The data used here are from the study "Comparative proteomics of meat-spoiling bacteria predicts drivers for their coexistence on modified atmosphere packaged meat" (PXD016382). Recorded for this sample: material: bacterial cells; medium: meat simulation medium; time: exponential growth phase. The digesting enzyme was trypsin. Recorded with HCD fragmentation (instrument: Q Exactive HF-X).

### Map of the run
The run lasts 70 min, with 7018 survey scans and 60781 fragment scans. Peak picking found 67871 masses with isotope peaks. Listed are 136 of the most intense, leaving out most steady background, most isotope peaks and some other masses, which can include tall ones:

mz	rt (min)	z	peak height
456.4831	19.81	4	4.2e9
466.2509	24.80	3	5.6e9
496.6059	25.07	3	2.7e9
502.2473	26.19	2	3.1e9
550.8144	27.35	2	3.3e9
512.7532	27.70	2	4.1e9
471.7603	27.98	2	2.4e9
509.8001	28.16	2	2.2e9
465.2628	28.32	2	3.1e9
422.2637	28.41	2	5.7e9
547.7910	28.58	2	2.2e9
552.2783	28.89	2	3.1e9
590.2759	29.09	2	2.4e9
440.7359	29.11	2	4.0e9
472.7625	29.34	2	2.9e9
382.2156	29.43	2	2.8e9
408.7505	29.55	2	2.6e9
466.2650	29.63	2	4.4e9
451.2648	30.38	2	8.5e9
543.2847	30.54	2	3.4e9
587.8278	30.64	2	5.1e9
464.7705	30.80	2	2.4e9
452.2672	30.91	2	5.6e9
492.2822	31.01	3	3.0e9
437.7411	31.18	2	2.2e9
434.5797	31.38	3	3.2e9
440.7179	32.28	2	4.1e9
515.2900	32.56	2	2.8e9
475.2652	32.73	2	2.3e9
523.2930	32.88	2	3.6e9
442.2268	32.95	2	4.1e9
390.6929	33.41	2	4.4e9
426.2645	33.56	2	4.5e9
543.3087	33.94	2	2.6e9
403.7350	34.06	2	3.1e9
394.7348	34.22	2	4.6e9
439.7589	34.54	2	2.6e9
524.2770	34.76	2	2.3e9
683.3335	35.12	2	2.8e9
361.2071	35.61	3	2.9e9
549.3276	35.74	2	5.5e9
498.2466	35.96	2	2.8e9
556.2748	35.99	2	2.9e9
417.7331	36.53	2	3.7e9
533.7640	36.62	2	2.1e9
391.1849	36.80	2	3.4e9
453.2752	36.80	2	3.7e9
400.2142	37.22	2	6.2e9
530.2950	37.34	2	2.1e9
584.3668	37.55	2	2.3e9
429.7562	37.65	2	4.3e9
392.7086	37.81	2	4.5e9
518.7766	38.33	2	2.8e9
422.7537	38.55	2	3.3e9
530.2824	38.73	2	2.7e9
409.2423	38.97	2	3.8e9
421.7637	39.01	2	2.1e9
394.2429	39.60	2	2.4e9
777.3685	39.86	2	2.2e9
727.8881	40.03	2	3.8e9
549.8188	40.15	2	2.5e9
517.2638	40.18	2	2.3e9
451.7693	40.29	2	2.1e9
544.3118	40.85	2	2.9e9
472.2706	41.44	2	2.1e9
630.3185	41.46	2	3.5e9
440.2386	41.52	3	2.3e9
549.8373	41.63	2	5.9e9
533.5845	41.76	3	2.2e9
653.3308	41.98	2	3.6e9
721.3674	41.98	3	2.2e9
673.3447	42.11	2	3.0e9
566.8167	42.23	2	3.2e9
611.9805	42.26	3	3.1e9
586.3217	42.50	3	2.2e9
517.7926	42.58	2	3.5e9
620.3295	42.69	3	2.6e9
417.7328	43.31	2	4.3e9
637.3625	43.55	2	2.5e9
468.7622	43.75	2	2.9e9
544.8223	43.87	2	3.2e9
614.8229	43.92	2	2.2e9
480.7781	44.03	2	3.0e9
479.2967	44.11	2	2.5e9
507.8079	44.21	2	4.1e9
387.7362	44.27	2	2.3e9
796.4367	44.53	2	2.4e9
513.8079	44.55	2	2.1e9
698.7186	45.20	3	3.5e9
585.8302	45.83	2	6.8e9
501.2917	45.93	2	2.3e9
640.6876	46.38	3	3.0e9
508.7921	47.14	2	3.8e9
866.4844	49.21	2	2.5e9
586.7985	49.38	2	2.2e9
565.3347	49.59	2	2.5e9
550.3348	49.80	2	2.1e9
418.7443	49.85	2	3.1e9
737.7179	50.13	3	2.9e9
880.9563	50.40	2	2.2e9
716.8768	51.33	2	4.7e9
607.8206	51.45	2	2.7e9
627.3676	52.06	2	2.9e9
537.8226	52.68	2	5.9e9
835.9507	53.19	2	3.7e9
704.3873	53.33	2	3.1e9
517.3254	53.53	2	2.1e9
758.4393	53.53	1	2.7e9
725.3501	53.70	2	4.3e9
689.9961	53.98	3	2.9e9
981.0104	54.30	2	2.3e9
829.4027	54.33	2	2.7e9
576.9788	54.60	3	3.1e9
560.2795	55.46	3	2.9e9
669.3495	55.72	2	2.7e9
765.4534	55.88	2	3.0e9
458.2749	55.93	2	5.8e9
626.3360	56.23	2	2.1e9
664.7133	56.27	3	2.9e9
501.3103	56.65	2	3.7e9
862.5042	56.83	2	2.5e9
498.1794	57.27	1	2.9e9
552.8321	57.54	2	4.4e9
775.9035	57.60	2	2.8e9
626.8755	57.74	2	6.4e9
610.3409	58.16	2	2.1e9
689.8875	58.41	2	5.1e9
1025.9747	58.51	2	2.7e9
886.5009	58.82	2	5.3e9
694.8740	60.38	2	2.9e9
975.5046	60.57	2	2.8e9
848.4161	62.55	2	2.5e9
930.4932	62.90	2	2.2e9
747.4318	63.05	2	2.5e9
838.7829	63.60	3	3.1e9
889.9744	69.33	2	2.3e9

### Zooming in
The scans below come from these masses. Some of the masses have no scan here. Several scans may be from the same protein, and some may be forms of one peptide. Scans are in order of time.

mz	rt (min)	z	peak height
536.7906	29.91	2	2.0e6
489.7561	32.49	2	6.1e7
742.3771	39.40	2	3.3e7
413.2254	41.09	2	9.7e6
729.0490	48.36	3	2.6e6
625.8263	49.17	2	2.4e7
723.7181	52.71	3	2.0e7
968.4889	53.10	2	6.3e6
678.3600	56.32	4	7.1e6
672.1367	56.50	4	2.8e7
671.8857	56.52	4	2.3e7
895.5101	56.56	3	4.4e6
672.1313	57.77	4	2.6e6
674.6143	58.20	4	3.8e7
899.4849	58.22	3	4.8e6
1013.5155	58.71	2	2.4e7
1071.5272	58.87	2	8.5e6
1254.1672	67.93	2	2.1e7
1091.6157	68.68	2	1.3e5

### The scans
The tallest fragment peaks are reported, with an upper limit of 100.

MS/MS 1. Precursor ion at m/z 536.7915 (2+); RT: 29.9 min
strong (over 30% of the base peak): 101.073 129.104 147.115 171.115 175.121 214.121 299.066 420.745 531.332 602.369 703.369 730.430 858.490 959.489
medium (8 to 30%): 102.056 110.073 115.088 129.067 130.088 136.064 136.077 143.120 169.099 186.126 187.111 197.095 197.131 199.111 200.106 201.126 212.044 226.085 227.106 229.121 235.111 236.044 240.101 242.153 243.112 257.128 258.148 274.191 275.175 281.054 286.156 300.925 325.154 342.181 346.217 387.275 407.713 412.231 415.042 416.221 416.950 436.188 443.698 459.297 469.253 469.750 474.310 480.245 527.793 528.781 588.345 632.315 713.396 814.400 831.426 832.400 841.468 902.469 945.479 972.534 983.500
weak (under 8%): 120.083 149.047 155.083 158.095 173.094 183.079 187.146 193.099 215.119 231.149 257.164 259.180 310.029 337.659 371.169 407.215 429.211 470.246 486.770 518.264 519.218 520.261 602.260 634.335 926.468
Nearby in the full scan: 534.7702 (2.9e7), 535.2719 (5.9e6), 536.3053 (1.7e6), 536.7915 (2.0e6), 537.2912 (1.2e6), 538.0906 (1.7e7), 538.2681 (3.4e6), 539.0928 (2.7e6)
Ions assigned:
  147.115 y(1)
  275.175 y(2)
  346.217 y(3)
  459.297 y(4)
  588.345 y(5)
  703.369 y(6)
  831.426 y(7)
  416.221 y(7)(2+)
  902.469 y(8)
  959.489 y(9)
  480.245 y(9)(2+)
  171.115 b(2)
  242.153 b(3)
  926.468 b(9)
  129.104 y(1)-18
  130.088 y(1)-17
  257.164 y(2)-18
  258.148 y(2)-17
  814.400 y(7)-17
  407.215 y(7)-18(2+)
  143.120 a(2)
  257.128 GAQ internal
  101.073 immonium Q
  102.056 immonium E
Best candidate: LGAQDELAQK [very strong]

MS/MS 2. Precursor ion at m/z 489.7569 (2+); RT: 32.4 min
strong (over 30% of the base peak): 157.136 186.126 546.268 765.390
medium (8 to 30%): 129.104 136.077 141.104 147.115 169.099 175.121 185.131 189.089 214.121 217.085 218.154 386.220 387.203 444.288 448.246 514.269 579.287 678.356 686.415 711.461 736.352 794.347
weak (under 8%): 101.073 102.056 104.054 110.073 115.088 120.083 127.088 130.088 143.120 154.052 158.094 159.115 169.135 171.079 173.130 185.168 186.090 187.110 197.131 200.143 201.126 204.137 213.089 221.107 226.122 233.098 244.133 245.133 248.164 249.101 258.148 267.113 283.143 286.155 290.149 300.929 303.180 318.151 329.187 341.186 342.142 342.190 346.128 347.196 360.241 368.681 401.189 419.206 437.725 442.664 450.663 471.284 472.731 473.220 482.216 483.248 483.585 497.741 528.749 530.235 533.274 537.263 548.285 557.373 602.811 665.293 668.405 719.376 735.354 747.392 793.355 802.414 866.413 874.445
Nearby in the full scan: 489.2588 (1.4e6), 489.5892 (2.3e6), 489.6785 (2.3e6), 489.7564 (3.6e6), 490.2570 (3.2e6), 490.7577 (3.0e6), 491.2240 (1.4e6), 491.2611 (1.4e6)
Ions assigned:
  147.115 y(1)
  218.154 y(2)
  347.196 y(3)
  448.246 y(4)
  579.287 y(5)
  290.149 y(5)(2+)
  678.356 y(6)
  765.390 y(7)
  214.121 b(2)
  129.104 y(1)-18
  130.088 y(1)-17
  200.143 y(2)-18
  201.126 y(2)-17
  329.187 y(3)-18
  283.143 b(3)-18
  186.126 a(2)
  318.151 SVM internal
  102.056 immonium E
  104.054 immonium M
Best candidate: NVSVMTEAK [very strong]

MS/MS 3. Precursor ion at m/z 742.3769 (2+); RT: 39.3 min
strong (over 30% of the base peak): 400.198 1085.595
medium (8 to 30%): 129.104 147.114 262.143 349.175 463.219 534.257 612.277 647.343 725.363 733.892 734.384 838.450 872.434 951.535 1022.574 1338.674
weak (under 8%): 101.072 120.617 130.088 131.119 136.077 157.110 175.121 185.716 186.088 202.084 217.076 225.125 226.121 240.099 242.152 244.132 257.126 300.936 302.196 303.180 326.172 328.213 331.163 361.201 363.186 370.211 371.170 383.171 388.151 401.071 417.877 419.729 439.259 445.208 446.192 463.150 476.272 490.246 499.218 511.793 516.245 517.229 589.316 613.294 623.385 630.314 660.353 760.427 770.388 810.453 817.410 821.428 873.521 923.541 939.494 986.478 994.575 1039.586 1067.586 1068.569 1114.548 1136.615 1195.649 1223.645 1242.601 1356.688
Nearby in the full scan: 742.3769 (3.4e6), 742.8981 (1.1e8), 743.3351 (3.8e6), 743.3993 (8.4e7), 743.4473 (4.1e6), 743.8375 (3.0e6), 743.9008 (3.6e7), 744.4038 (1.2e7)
Ions assigned:
  175.121 y(1)
  361.201 y(2)
  490.246 y(3)
  589.316 y(4)
  660.353 y(5)
  872.434 y(7)
  986.478 y(8)
  1114.548 y(9)
  1242.601 y(10)
  242.152 b(2)
  370.211 b(3)
  157.110 y(1)-18
  613.294 y(10)-17(2+)
  225.125 b(2)-17
  101.072 immonium Q
Best candidate: LQQQNPDAVEWR [strong]

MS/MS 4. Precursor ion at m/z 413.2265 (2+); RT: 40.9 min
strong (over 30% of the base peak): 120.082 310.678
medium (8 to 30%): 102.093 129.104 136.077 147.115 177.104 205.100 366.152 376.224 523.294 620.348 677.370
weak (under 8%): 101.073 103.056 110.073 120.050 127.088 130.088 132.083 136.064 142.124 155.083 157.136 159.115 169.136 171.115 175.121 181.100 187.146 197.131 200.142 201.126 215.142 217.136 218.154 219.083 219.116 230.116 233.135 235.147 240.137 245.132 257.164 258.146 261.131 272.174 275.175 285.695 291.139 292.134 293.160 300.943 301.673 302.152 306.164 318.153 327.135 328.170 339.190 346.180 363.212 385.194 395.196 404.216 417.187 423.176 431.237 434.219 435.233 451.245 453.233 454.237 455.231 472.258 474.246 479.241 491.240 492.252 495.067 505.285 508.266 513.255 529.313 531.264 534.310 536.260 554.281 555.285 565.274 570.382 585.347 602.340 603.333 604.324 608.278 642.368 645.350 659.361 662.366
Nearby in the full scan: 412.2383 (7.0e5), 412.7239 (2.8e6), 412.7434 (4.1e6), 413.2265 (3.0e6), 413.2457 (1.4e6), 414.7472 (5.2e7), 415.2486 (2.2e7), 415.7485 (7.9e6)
Ions assigned:
  147.115 y(1)
  275.175 y(2)
  376.224 y(3)
  523.294 y(4)
  620.348 y(5)
  310.678 y(5)(2+)
  677.370 y(6)
  339.190 y(6)(2+)
  205.100 b(2)
  302.152 b(3)
  129.104 y(1)-18
  130.088 y(1)-17
  257.164 y(2)-18
  258.146 y(2)-17
  505.285 y(4)-18
  602.340 y(5)-18
  301.673 y(5)-18(2+)
  659.361 y(6)-18
  177.104 a(2)
  127.088 GP-28 internal
  155.083 GP internal
  217.136 PF-28 internal
  230.116 TQ internal
  245.132 PF internal
  328.170 PFT-18 internal
  346.180 PFT internal
  101.073 immonium Q
  120.082 immonium F
Best candidate: FGPFTQK selected as M+1 [very strong]

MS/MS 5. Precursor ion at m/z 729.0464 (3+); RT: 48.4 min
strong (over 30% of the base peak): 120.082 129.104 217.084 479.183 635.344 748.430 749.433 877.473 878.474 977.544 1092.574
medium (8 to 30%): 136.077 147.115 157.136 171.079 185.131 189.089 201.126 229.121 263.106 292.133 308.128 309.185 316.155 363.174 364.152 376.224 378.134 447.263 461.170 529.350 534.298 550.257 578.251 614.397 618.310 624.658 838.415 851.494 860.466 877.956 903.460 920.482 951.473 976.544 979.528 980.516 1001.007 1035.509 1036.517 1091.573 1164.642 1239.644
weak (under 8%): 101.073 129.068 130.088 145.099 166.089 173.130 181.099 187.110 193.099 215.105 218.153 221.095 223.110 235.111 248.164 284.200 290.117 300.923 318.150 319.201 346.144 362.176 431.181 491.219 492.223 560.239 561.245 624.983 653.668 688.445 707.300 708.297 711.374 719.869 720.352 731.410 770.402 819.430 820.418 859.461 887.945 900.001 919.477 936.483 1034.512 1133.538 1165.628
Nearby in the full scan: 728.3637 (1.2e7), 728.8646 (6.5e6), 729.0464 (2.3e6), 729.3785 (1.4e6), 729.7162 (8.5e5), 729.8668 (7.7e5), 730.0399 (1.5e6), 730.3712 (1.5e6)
Ions assigned:
  147.115 y(1)
  248.164 y(2)
  851.494 y(7)
  770.402 y(13)(2+)
  877.956 y(15)(2+)
  951.473 y(16)(2+)
  1001.007 y(17)(2+)
  1036.517 y(18)(2+)
  185.131 b(2)
  284.200 b(3)
  129.104 y(1)-18
  130.088 y(1)-17
  919.477 y(16)-64(2+)
  157.136 a(2)
  101.073 immonium Q
  136.077 immonium Y
Best candidate: LAVM[Oxidation]SQSEKDTQYLLDVTK [strong]
Looks chimeric with: TDFDVELTSAGTAK (2+, m/z 727.86): b(2) 217.084, y(2) 218.153, y(3) 319.201, b(3) 364.152, y(4) 376.224, y(5) 447.263, b(4) 479.183, y(6) 534.298, b(5) 578.251, y(7) 635.344, b(6) 707.300, y(8) 748.430, y(9) 877.473, y(10) 976.544, y(11) 1091.573

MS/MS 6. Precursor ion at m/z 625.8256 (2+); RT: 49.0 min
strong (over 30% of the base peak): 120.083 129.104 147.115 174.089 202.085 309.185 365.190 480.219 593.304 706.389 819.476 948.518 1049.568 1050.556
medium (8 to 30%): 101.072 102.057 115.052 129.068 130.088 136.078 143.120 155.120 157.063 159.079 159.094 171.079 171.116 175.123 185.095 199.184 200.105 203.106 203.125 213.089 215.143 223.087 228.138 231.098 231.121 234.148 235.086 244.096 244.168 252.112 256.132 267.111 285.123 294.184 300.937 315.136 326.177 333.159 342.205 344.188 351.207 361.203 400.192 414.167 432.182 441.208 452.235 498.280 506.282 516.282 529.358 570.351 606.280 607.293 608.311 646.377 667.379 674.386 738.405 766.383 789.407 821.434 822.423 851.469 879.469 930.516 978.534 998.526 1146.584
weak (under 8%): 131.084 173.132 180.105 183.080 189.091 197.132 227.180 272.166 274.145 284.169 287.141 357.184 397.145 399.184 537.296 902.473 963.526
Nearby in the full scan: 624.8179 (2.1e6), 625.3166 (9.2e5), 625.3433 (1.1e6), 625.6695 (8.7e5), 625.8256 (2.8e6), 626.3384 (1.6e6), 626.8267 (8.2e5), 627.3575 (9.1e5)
Ions assigned:
  147.115 y(1)
  234.148 y(2)
  365.190 y(3)
  480.219 y(4)
  593.304 y(5)
  706.389 y(6)
  819.476 y(7)
  948.518 y(8)
  1049.568 y(9)
  202.085 b(2)
  432.182 b(4)
  129.104 y(1)-18
  130.088 y(1)-17
  930.516 y(8)-18
  516.282 y(9)-18(2+)
  285.123 b(3)-18
  414.167 b(4)-18
  174.089 a(2)
  326.177 TEI-18 internal
  342.205 ILD internal
  344.188 TEI internal
  102.057 immonium E
Best candidate: NSTEIILDMSK [very strong]
Looks chimeric with: TTAVLDANFATK (2+, m/z 626.34): b(2) 203.106, b(3) 274.145, y(7) 766.383, y(8) 879.469, y(9) 978.534

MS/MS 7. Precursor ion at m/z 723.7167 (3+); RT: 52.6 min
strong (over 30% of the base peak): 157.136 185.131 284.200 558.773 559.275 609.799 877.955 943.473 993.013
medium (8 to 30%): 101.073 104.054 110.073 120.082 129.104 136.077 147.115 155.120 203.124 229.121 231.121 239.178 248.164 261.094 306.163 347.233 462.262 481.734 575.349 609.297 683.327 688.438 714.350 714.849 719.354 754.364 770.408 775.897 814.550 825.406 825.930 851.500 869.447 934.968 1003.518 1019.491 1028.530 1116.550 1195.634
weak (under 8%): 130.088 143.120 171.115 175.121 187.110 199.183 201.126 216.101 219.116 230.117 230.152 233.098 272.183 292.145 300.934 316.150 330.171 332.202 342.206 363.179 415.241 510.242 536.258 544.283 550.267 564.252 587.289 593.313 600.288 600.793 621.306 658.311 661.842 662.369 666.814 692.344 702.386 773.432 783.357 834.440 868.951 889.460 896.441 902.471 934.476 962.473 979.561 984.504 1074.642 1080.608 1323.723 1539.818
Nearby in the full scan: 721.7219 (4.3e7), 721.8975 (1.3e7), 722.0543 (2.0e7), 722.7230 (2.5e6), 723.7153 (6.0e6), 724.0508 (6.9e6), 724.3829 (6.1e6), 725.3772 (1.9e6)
Relative to scan 5, the neutral mass is about 15.99 Da lighter. Recurring here: scan 5's b(2), b(3), y(1), y(2), y(7), y(13)(2+) and y(15)(2+). Moved by the same mass, divided by the ion's charge: that scan's y(16)(2+) to 943.473, y(17)(2+) to 993.013, y(18)(2+) to 1028.530.
Ions assigned:
  147.115 y(1)
  248.164 y(2)
  347.233 y(3)
  462.262 y(4)
  575.349 y(5)
  688.438 y(6)
  851.500 y(7)
  979.561 y(8)
  1080.608 y(9)
  1195.634 y(10)
  1323.723 y(11)
  662.369 y(11)(2+)
  1539.818 y(13)
  770.408 y(13)(2+)
  834.440 y(14)(2+)
  877.955 y(15)(2+)
  943.473 y(16)(2+)
  993.013 y(17)(2+)
  1028.530 y(18)(2+)
  185.131 b(2)
  284.200 b(3)
  415.241 b(4)
  129.104 y(1)-18
  130.088 y(1)-17
  230.152 y(2)-18
  825.930 y(14)-17(2+)
  868.951 y(15)-18(2+)
  869.447 y(15)-17(2+)
  934.476 y(16)-18(2+)
  934.968 y(16)-17(2+)
  984.504 y(17)-17(2+)
  587.289 b(11)-17(2+)
  157.136 a(2)
  143.120 AV-28 internal
  171.115 AV internal
  201.126 VT internal
  203.124 VM-28 internal
  216.101 SQ internal
  229.121 LD internal
  230.117 TQ internal
  231.121 VM internal
  342.206 LLD internal
  101.073 immonium Q
  104.054 immonium M
  136.077 immonium Y
Best candidate: LAVMSQSEKDTQYLLDVTK [very strong]

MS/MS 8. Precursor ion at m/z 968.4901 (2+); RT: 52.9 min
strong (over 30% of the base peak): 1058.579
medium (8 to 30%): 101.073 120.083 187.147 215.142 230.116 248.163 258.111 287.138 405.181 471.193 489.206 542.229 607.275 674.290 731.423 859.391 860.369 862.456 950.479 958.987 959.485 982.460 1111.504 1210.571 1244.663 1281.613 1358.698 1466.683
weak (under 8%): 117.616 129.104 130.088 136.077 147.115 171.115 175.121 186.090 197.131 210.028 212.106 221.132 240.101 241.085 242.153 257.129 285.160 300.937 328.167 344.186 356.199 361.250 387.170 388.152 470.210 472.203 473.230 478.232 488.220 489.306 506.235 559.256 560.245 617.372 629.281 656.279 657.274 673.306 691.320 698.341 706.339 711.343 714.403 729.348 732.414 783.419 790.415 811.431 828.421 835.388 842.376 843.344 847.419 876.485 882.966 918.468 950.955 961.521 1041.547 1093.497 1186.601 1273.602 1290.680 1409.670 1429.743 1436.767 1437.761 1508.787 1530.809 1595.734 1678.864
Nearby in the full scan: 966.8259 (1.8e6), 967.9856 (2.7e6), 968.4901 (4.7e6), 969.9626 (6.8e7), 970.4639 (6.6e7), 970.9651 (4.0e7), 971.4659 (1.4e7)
Ions assigned:
  147.115 y(1)
  248.163 y(2)
  361.250 y(3)
  489.306 y(4)
  617.372 y(5)
  862.456 y(7)
  961.521 y(8)
  1058.579 y(9)
  1244.663 y(10)
  1358.698 y(11)
  1429.743 y(12)
  1530.809 y(13)
  258.111 b(2)
  405.181 b(3)
  506.235 b(4)
  691.320 b(6)
  129.104 y(1)-18
  130.088 y(1)-17
  1041.547 y(9)-17
  240.101 b(2)-18
  241.085 b(2)-17
  387.170 b(3)-18
  388.152 b(3)-17
  488.220 b(4)-18
  489.206 b(4)-17
  559.256 b(5)-18
  560.245 b(5)-17
  673.306 b(6)-18
  674.290 b(6)-17
  859.391 b(7)-18
  860.369 b(7)-17
  101.073 a(1)
  230.116 a(2)
  478.232 a(4)
  958.987 p-18(2+)
  959.485 p-17(2+)
  186.090 AN internal
  187.147 IT-28 internal
  197.131 PV internal
  215.142 IT internal
  242.153 QI internal
  257.129 QQ internal
  287.138 TAN internal
  698.341 PVMNQQ internal
  120.083 immonium F
Best candidate: QEFTANWPVMNQQITK selected as M+1 [very strong]

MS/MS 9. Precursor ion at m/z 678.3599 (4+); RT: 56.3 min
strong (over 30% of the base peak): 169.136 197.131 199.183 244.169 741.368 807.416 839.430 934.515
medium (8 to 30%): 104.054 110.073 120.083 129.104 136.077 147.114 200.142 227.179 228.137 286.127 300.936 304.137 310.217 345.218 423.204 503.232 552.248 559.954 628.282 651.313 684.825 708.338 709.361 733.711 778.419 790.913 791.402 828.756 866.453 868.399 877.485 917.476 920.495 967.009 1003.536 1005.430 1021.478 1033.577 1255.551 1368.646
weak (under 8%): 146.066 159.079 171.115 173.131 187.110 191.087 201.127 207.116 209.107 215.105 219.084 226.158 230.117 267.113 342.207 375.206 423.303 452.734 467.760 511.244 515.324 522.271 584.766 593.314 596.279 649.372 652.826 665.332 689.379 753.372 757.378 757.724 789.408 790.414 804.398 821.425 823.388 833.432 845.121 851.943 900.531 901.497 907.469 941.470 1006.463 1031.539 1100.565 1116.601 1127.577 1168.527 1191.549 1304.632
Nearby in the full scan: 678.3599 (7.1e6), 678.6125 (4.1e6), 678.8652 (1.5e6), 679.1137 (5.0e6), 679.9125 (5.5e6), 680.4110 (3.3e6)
Ions assigned:
  147.114 y(1)
  244.169 y(2)
  345.218 y(3)
  753.372 y(6)
  868.399 y(7)
  503.232 y(8)(2+)
  1168.527 y(9)
  584.766 y(9)(2+)
  1255.551 y(10)
  628.282 y(10)(2+)
  1368.646 y(11)
  684.825 y(11)(2+)
  741.368 y(12)(2+)
  839.430 y(14)(2+)
  559.954 y(14)(3+)
  917.476 y(16)(2+)
  967.009 y(17)(2+)
  1031.539 y(18)(2+)
  733.711 y(19)(3+)
  790.414 y(21)(3+)
  828.756 y(22)(3+)
  866.453 y(23)(3+)
  227.179 b(2)
  342.207 b(3)
  649.372 b(6)
  778.419 b(7)
  877.485 b(8)
  934.515 b(9)
  467.760 b(9)(2+)
  1033.577 b(10)
  789.408 b(21)(3+)
  129.104 y(1)-18
  226.158 y(2)-18
  804.398 y(7)-64
  596.279 y(10)-64(2+)
  652.826 y(11)-64(2+)
  199.183 a(2)
  169.136 VP-28 internal
  171.115 VA internal
  173.131 LS-28 internal
  187.110 DV-28 internal
  197.131 VP internal
  201.127 LS internal
  209.107 AH internal
  215.105 DV internal
  267.113 HE internal
  310.217 PVI internal
  423.204 DVAH internal
  423.303 PVIL internal
  104.054 immonium M
  110.073 immonium H
  120.083 immonium F
  136.077 immonium Y
Best candidate: IIDVAHEVGVPVILSYHDFNM[Oxidation]TPK [very strong]

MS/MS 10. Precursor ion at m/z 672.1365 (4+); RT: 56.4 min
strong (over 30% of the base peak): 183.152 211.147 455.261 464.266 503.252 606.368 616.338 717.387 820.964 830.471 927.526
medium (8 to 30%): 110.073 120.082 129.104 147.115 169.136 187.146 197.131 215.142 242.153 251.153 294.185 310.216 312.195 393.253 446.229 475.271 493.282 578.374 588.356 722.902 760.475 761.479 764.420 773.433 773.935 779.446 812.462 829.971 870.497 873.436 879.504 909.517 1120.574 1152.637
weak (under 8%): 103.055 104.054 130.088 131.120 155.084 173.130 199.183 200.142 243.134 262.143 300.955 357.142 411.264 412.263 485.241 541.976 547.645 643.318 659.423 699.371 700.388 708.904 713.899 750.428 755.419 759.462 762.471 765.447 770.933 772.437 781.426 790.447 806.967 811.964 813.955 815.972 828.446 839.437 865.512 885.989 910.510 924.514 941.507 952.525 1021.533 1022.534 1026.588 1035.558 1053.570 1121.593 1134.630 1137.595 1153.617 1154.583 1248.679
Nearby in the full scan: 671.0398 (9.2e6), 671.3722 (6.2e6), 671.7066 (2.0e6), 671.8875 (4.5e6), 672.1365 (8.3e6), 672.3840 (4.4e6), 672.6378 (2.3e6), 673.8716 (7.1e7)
Ions assigned:
  147.115 y(1)
  262.143 y(2)
  446.229 y(4)
  503.252 y(5)
  616.338 y(6)
  717.387 y(7)
  830.471 y(8)
  927.526 y(9)
  464.266 y(9)(2+)
  1026.588 y(10)
  243.134 b(2)
  493.282 b(4)
  606.368 b(5)
  1120.574 b(10)
  1248.679 b(11)
  722.902 b(13)(2+)
  779.446 b(14)(2+)
  829.971 b(15)(2+)
  879.504 b(16)(2+)
  129.104 y(1)-18
  130.088 y(1)-17
  485.241 y(5)-18
  699.371 y(7)-18
  812.462 y(8)-18
  909.517 y(9)-18
  455.261 y(9)-18(2+)
  475.271 b(4)-18
  588.356 b(5)-18
  772.437 b(7)-18
  713.899 b(13)-18(2+)
  770.933 b(14)-17(2+)
  820.964 b(15)-18(2+)
  870.497 b(16)-18(2+)
  215.142 a(2)
  578.374 a(5)
  155.084 GP internal
  169.136 PV-28 internal
  183.152 LP-28 internal
  197.131 PV internal
  211.147 LP internal
  251.153 LH internal
  294.185 PLT-18 internal
  310.216 PVI internal
  312.195 PLT internal
  357.142 GPSD internal
  411.264 PVIT internal
  110.073 immonium H
Best candidate: ELLHLPSTNDKPVITVPLTLGPSDK selected as M+1 [very strong]

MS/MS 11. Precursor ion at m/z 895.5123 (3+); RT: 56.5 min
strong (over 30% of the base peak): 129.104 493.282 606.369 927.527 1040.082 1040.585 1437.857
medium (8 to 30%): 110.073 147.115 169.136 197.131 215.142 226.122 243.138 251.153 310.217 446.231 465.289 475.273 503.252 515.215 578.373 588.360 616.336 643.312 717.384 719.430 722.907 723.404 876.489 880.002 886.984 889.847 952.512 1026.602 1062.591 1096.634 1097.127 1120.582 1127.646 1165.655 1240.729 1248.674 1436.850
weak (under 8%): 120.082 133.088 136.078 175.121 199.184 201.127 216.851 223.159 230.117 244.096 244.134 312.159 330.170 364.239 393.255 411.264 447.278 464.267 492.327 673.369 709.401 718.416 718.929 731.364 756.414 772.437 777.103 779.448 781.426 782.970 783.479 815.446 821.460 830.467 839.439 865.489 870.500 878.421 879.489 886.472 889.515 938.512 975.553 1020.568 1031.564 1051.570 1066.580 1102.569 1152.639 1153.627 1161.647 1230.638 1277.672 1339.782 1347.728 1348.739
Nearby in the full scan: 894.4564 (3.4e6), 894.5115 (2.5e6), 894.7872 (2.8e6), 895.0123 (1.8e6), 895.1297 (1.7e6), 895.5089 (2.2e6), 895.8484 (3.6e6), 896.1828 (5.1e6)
Ions assigned:
  147.115 y(1)
  446.231 y(4)
  503.252 y(5)
  616.336 y(6)
  717.384 y(7)
  830.467 y(8)
  927.527 y(9)
  464.267 y(9)(2+)
  1026.602 y(10)
  1127.646 y(11)
  1240.729 y(12)
  1339.782 y(13)
  1436.850 y(14)
  718.929 y(14)(2+)
  782.970 y(15)(2+)
  1040.082 y(20)(2+)
  1096.634 y(21)(2+)
  777.103 y(22)(3+)
  243.138 b(2)
  493.282 b(4)
  606.369 b(5)
  1120.582 b(10)
  1248.674 b(11)
  673.369 b(12)(2+)
  722.907 b(13)(2+)
  779.448 b(14)(2+)
  129.104 y(1)-18
  244.134 y(2)-18
  1031.564 y(20)-17(2+)
  475.273 b(4)-18
  588.360 b(5)-18
  772.437 b(7)-18
  1102.569 b(10)-18
  821.460 b(15)-17(2+)
  870.500 b(16)-18(2+)
  215.142 a(2)
  465.289 a(4)
  578.373 a(5)
  889.515 p-18(3+)
  889.847 p-17(3+)
  169.136 PV-28 internal
  197.131 PV internal
  223.159 LH-28 internal
  251.153 LH internal
  310.217 PVI internal
  364.239 LLH internal
  411.264 PVIT internal
  515.215 PSTND internal
  643.312 PSTNDK internal
  110.073 immonium H
  723.404 b(13)(2+) M+1
  1040.585 y(20)(2+) M+1
  1097.127 y(21)(2+) M+1
  1437.857 y(14) M+1
Best candidate: ELLHLPSTNDKPVITVPLTLGPSDK [very strong]
Looks chimeric with: LSEIADVSVGTISTLER (2+, m/z 895.49): y(1) 175.121, b(2) 201.127, b(3) 330.170, y(6) 718.416, y(8) 876.489, y(9) 975.553, y(10) 1062.591, y(13) 1347.728

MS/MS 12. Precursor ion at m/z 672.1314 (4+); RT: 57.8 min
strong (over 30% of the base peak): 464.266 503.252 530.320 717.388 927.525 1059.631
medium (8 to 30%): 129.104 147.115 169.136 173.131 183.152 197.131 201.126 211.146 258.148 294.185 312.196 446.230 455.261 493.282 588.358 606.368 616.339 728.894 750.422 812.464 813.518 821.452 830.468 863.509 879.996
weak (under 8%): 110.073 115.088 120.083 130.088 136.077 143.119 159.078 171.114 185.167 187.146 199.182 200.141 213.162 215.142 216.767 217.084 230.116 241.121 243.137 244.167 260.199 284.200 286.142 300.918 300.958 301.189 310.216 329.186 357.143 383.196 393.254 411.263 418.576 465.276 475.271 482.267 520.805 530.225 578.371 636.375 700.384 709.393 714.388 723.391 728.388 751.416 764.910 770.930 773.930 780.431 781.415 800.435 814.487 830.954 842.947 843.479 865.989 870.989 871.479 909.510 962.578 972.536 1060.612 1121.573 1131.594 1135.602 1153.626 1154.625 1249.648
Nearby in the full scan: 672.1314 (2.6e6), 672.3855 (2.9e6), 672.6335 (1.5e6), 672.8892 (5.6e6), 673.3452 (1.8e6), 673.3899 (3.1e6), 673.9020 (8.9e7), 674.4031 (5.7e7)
Against scan 11, this peptide measures about 0.98 Da heavier. Shared peaks include that scan's y(1), y(4), y(5), y(6), y(7), y(8), y(9) and y(9)(2+). Shifted by that mass, divided by the ion's charge: scan 11's b(10) to 1121.573, b(11) to 1249.648, b(13)(2+) to 723.391.
Ions assigned:
  147.115 y(1)
  446.230 y(4)
  503.252 y(5)
  616.339 y(6)
  717.388 y(7)
  830.468 y(8)
  927.525 y(9)
  464.266 y(9)(2+)
  243.137 b(2)
  493.282 b(4)
  606.368 b(5)
  1121.573 b(10)
  1249.648 b(11)
  723.391 b(13)(2+)
  879.996 b(16)(2+)
  129.104 y(1)-18
  130.088 y(1)-17
  812.464 y(8)-18
  909.510 y(9)-18
  455.261 y(9)-18(2+)
  475.271 b(4)-18
  588.358 b(5)-18
  714.388 b(13)-18(2+)
  770.930 b(14)-18(2+)
  821.452 b(15)-18(2+)
  870.989 b(16)-18(2+)
  871.479 b(16)-17(2+)
  215.142 a(2)
  578.371 a(5)
  143.119 LG-28 internal
  169.136 PV-28 internal
  171.114 LG internal
  173.131 TV-28 internal
  183.152 LP-28 internal
  185.167 VI-28 internal
  197.131 PV internal
  201.126 TV internal
  211.146 LP internal
  213.162 VI internal
  217.084 TN[Deamidated] internal
  286.142 PST internal
  294.185 PLT-18 internal
  310.216 PVI internal
  312.196 PLT internal
  357.143 GPSD internal
  411.263 PVIT internal
  110.073 immonium H
Best candidate: ELLHLPSTN[Deamidated]DKPVITVPLTLGPSDK [strong]

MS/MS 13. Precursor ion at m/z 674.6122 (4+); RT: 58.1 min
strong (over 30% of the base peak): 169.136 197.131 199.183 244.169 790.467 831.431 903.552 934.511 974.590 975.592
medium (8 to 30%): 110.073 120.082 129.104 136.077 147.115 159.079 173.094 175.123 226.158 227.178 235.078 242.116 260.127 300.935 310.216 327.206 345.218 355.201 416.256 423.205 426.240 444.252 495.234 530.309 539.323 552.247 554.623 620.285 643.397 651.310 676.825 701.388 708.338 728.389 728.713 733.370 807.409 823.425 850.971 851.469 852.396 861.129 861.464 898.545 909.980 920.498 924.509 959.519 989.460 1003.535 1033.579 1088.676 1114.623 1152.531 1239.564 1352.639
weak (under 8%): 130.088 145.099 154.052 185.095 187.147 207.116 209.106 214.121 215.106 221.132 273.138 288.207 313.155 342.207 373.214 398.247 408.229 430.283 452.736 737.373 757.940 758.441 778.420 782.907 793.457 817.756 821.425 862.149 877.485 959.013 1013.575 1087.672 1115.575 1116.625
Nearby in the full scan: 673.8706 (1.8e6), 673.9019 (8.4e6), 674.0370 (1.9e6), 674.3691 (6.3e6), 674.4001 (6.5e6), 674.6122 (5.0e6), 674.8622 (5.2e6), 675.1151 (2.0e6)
Ions assigned:
  147.115 y(1)
  244.169 y(2)
  345.218 y(3)
  737.373 y(6)
  852.396 y(7)
  989.460 y(8)
  495.234 y(8)(2+)
  1152.531 y(9)
  1239.564 y(10)
  620.285 y(10)(2+)
  1352.639 y(11)
  676.825 y(11)(2+)
  733.370 y(12)(2+)
  782.907 y(13)(2+)
  831.431 y(14)(2+)
  554.623 y(14)(3+)
  959.013 y(17)(2+)
  823.425 y(22)(3+)
  227.178 b(2)
  342.207 b(3)
  778.420 b(7)
  877.485 b(8)
  934.511 b(9)
  1033.579 b(10)
  817.756 b(22)(3+)
  129.104 y(1)-18
  130.088 y(1)-17
  226.158 y(2)-18
  327.206 y(3)-18
  199.183 a(2)
  310.216 PVI internal
  423.205 DVAH internal
  110.073 immonium H
  120.082 immonium F
  136.077 immonium Y
  959.519 y(17)(2+) M+1
Best candidate: IIDVAHEVGVPVILSYHDFNMTPK selected as M+1 [very strong]

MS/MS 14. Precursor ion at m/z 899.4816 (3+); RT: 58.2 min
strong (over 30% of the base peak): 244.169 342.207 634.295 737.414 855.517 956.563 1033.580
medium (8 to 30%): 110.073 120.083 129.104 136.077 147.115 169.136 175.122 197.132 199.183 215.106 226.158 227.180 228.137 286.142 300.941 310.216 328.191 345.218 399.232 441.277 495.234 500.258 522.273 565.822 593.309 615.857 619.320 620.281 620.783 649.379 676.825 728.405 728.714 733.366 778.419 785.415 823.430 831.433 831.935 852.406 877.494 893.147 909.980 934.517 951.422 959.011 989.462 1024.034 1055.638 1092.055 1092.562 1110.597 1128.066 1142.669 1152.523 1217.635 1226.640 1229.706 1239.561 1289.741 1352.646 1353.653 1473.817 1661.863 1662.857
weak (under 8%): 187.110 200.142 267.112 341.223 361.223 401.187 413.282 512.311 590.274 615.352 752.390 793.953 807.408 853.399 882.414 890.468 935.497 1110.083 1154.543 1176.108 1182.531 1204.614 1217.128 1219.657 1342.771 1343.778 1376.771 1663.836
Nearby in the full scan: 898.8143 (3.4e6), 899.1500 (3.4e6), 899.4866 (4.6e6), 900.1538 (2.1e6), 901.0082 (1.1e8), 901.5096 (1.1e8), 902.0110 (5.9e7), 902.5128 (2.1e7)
Ions assigned:
  147.115 y(1)
  244.169 y(2)
  345.218 y(3)
  852.406 y(7)
  989.462 y(8)
  495.234 y(8)(2+)
  1152.523 y(9)
  1239.561 y(10)
  620.281 y(10)(2+)
  1352.646 y(11)
  676.825 y(11)(2+)
  733.366 y(12)(2+)
  1661.863 y(14)
  831.433 y(14)(2+)
  959.011 y(17)(2+)
  1092.055 y(19)(2+)
  823.430 y(22)(3+)
  227.180 b(2)
  342.207 b(3)
  441.277 b(4)
  512.311 b(5)
  649.379 b(6)
  778.419 b(7)
  877.494 b(8)
  934.517 b(9)
  1033.580 b(10)
  565.822 b(11)(2+)
  1229.706 b(12)
  615.352 b(12)(2+)
  1342.771 b(13)
  1110.083 b(20)(2+)
  129.104 y(1)-18
  226.158 y(2)-18
  328.191 y(3)-17
  1217.128 b(22)-18(2+)
  1217.635 b(22)-17(2+)
  199.183 a(2)
  413.282 a(4)
  893.147 p-17(3+)
  169.136 VP-28 internal
  187.110 DV-28 internal
  197.132 VP internal
  215.106 DV internal
  267.112 HE internal
  286.142 DVA internal
  310.216 PVI internal
  399.232 IDVA internal
  110.073 immonium H
  120.083 immonium F
  136.077 immonium Y
  615.857 b(12)(2+) M+1
  620.783 y(10)(2+) M+1
  831.935 y(14)(2+) M+1
  1092.562 y(19)(2+) M+1
  1343.778 b(13) M+1
  1353.653 y(11) M+1
  1662.857 y(14) M+1
Best candidate: IIDVAHEVGVPVILSYHDFNMTPK selected as M+2 [very strong]

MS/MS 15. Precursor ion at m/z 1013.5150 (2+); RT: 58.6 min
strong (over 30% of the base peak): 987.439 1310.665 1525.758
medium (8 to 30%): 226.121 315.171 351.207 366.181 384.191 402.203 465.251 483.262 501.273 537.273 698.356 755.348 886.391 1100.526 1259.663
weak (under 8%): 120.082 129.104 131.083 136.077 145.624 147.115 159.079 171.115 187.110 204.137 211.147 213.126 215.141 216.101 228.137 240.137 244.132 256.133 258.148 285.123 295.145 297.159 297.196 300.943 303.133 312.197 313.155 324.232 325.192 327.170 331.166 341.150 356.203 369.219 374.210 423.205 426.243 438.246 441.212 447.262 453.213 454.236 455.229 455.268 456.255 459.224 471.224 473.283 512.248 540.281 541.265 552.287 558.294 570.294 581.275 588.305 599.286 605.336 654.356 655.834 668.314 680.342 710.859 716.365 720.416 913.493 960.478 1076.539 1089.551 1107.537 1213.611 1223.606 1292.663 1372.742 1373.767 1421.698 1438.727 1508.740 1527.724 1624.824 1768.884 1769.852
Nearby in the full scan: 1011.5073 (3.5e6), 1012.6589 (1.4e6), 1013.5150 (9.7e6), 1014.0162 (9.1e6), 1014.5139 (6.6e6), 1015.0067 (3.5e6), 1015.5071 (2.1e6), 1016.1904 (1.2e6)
Ions assigned:
  147.115 y(1)
  204.137 y(2)
  351.207 y(3)
  537.273 y(5)
  668.314 y(6)
  755.348 y(7)
  886.391 y(8)
  987.439 y(9)
  1100.526 y(10)
  1213.611 y(11)
  1310.665 y(12)
  655.834 y(12)(2+)
  1438.727 y(13)
  1525.758 y(14)
  1624.824 y(15)
  1768.884 y(17)
  159.079 b(2)
  258.148 b(3)
  315.171 b(4)
  402.203 b(5)
  501.273 b(6)
  588.305 b(7)
  716.365 b(8)
  129.104 y(1)-18
  187.110 y(2)-17
  1292.663 y(12)-18
  1421.698 y(13)-17
  710.859 y(13)-18(2+)
  1508.740 y(14)-17
  240.137 b(3)-18
  297.159 b(4)-18
  384.191 b(5)-18
  483.262 b(6)-18
  570.294 b(7)-18
  698.356 b(8)-18
  131.083 a(2)
  374.210 a(5)
  171.115 AV internal
  211.147 PL internal
  215.141 IT internal
  216.101 SQ internal
  226.121 QP internal
  228.137 AVG internal
  244.132 VGS internal
  295.145 SQP-18 internal
  313.155 SQP internal
  324.232 PLI internal
  331.166 GSVS internal
  426.243 SQPL internal
  120.082 immonium F
Best candidate: SAVGSVSQPLITMSMGEFGK [very strong]

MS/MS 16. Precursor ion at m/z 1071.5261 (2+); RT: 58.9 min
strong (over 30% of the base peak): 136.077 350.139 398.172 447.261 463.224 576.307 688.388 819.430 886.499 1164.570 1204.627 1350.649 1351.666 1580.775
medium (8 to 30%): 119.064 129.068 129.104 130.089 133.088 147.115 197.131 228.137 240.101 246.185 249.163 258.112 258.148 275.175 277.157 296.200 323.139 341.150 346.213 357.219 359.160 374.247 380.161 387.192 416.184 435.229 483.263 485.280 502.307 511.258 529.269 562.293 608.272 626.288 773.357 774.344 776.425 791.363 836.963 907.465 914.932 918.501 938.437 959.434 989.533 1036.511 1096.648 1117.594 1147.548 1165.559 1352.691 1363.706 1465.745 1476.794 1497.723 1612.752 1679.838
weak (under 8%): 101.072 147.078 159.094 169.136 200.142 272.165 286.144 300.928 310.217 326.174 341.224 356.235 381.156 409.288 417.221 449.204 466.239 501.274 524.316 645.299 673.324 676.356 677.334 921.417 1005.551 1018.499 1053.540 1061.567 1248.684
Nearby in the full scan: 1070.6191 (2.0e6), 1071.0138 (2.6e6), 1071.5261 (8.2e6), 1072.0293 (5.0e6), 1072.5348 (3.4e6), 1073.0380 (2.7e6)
Ions assigned:
  147.115 y(1)
  246.185 y(2)
  374.247 y(3)
  502.307 y(4)
  688.388 y(5)
  819.430 y(6)
  918.501 y(7)
  989.533 y(8)
  1117.594 y(9)
  1204.627 y(10)
  676.356 y(11)(2+)
  1465.745 y(12)
  1580.775 y(13)
  1679.838 y(14)
  350.139 b(3)
  463.224 b(4)
  562.293 b(5)
  791.363 b(7)
  938.437 b(8)
  129.104 y(1)-18
  130.089 y(1)-17
  356.235 y(3)-18
  357.219 y(3)-17
  485.280 y(4)-17
  773.357 b(7)-18
  774.344 b(7)-17
  921.417 b(8)-17
  435.229 a(4)
  200.142 QV-28 internal
  228.137 QV internal
  249.163 YI-28 internal
  277.157 YI internal
  101.072 immonium Q
  136.077 immonium Y
  159.094 immonium W
Best candidate: ADYIVDNFSQAVMWQQVK [strong]
Looks chimeric with: EQTGIDFWQEMSIETAQK (2+, m/z 1071.01): b(2) 258.112, y(2) 275.175, y(3) 346.213, b(3) 359.160, b(4) 416.184, y(4) 447.261, b(5) 529.269, y(5) 576.307, y(7) 776.425, y(8) 907.465, y(9) 1036.511, y(10) 1164.570, y(11) 1350.649, y(12) 1497.723, y(13) 1612.752

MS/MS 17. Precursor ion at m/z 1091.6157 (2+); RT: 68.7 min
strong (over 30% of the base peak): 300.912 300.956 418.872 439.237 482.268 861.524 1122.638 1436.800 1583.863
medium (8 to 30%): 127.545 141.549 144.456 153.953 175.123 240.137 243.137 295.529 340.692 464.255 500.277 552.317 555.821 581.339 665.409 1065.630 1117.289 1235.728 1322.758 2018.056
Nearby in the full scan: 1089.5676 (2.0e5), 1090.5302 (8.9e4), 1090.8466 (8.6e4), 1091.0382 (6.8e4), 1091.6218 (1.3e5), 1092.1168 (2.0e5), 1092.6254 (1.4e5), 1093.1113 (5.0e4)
Ions assigned:
  175.123 y(1)
  439.237 y(3)
  552.317 y(4)
  665.409 y(5)
  861.524 y(7)
  1065.630 y(9)
  1122.638 y(10)
  1235.728 y(11)
  1322.758 y(12)
  1436.800 y(13)
  1583.863 y(14)
  243.137 b(2)
  500.277 b(5)
  482.268 b(5)-18
  581.339 b(6)-18
Best candidate: ELVGTVFNSIGGFPVILTYR [very strong]

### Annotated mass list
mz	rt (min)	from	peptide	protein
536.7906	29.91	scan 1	LGAQDELAQK	3-dehydroquinate dehydratase (A0AB35G0G2) (or a close relative)
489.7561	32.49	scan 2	NVSVMTEAK	3-dehydroquinate dehydratase (A0AB35G0G2)
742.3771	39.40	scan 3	LQQQNPDAVEWR	3-dehydroquinate dehydratase (A0AB35G0G2)
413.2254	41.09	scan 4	FGPFTQK selected as M+1	3-dehydroquinate dehydratase (A0AB35G0G2)
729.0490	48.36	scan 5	LAVM[Oxidation]SQSEKDTQYLLDVTK	3-dehydroquinate dehydratase (A0AB35G0G2)
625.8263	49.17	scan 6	NSTEIILDMSK	3-dehydroquinate dehydratase (A0AB35G0G2)
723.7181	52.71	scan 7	LAVMSQSEKDTQYLLDVTK	3-dehydroquinate dehydratase (A0AB35G0G2)
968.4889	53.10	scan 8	QEFTANWPVMNQQITK selected as M+1	3-dehydroquinate dehydratase (A0AB35G0G2)
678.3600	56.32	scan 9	IIDVAHEVGVPVILSYHDFNM[Oxidation]TPK	3-dehydroquinate dehydratase (A0AB35G0G2)
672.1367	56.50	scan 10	ELLHLPSTNDKPVITVPLTLGPSDK selected as M+1	3-dehydroquinate dehydratase (A0AB35G0G2)
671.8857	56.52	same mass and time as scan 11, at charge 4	ELLHLPSTNDKPVITVPLTLGPSDK	3-dehydroquinate dehydratase (A0AB35G0G2)
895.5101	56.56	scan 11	ELLHLPSTNDKPVITVPLTLGPSDK	3-dehydroquinate dehydratase (A0AB35G0G2)
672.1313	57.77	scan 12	ELLHLPSTN[Deamidated]DKPVITVPLTLGPSDK	3-dehydroquinate dehydratase (A0AB35G0G2)
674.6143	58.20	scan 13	IIDVAHEVGVPVILSYHDFNMTPK selected as M+1	3-dehydroquinate dehydratase (A0AB35G0G2)
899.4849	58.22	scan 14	IIDVAHEVGVPVILSYHDFNMTPK selected as M+2	3-dehydroquinate dehydratase (A0AB35G0G2)
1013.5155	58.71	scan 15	SAVGSVSQPLITMSMGEFGK	3-dehydroquinate dehydratase (A0AB35G0G2)
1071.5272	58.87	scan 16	ADYIVDNFSQAVMWQQVK	3-dehydroquinate dehydratase (A0AB35G0G2)
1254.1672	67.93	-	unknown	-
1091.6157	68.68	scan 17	ELVGTVFNSIGGFPVILTYR	3-dehydroquinate dehydratase (A0AB35G0G2)

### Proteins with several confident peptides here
- Scans 1, 2, 3, 4, 5, 6, 7, 8, 9, 10, 11, 12, 13, 14, 15, 16 and 17: 12 peptides of 3-dehydroquinate dehydratase (KII88_07785, A0AB35G0G2). These scans cover residues 5-85, 95-130, 176-210 and 218-256 of its 289 residues. 1 of the peptides could also come from a close relative.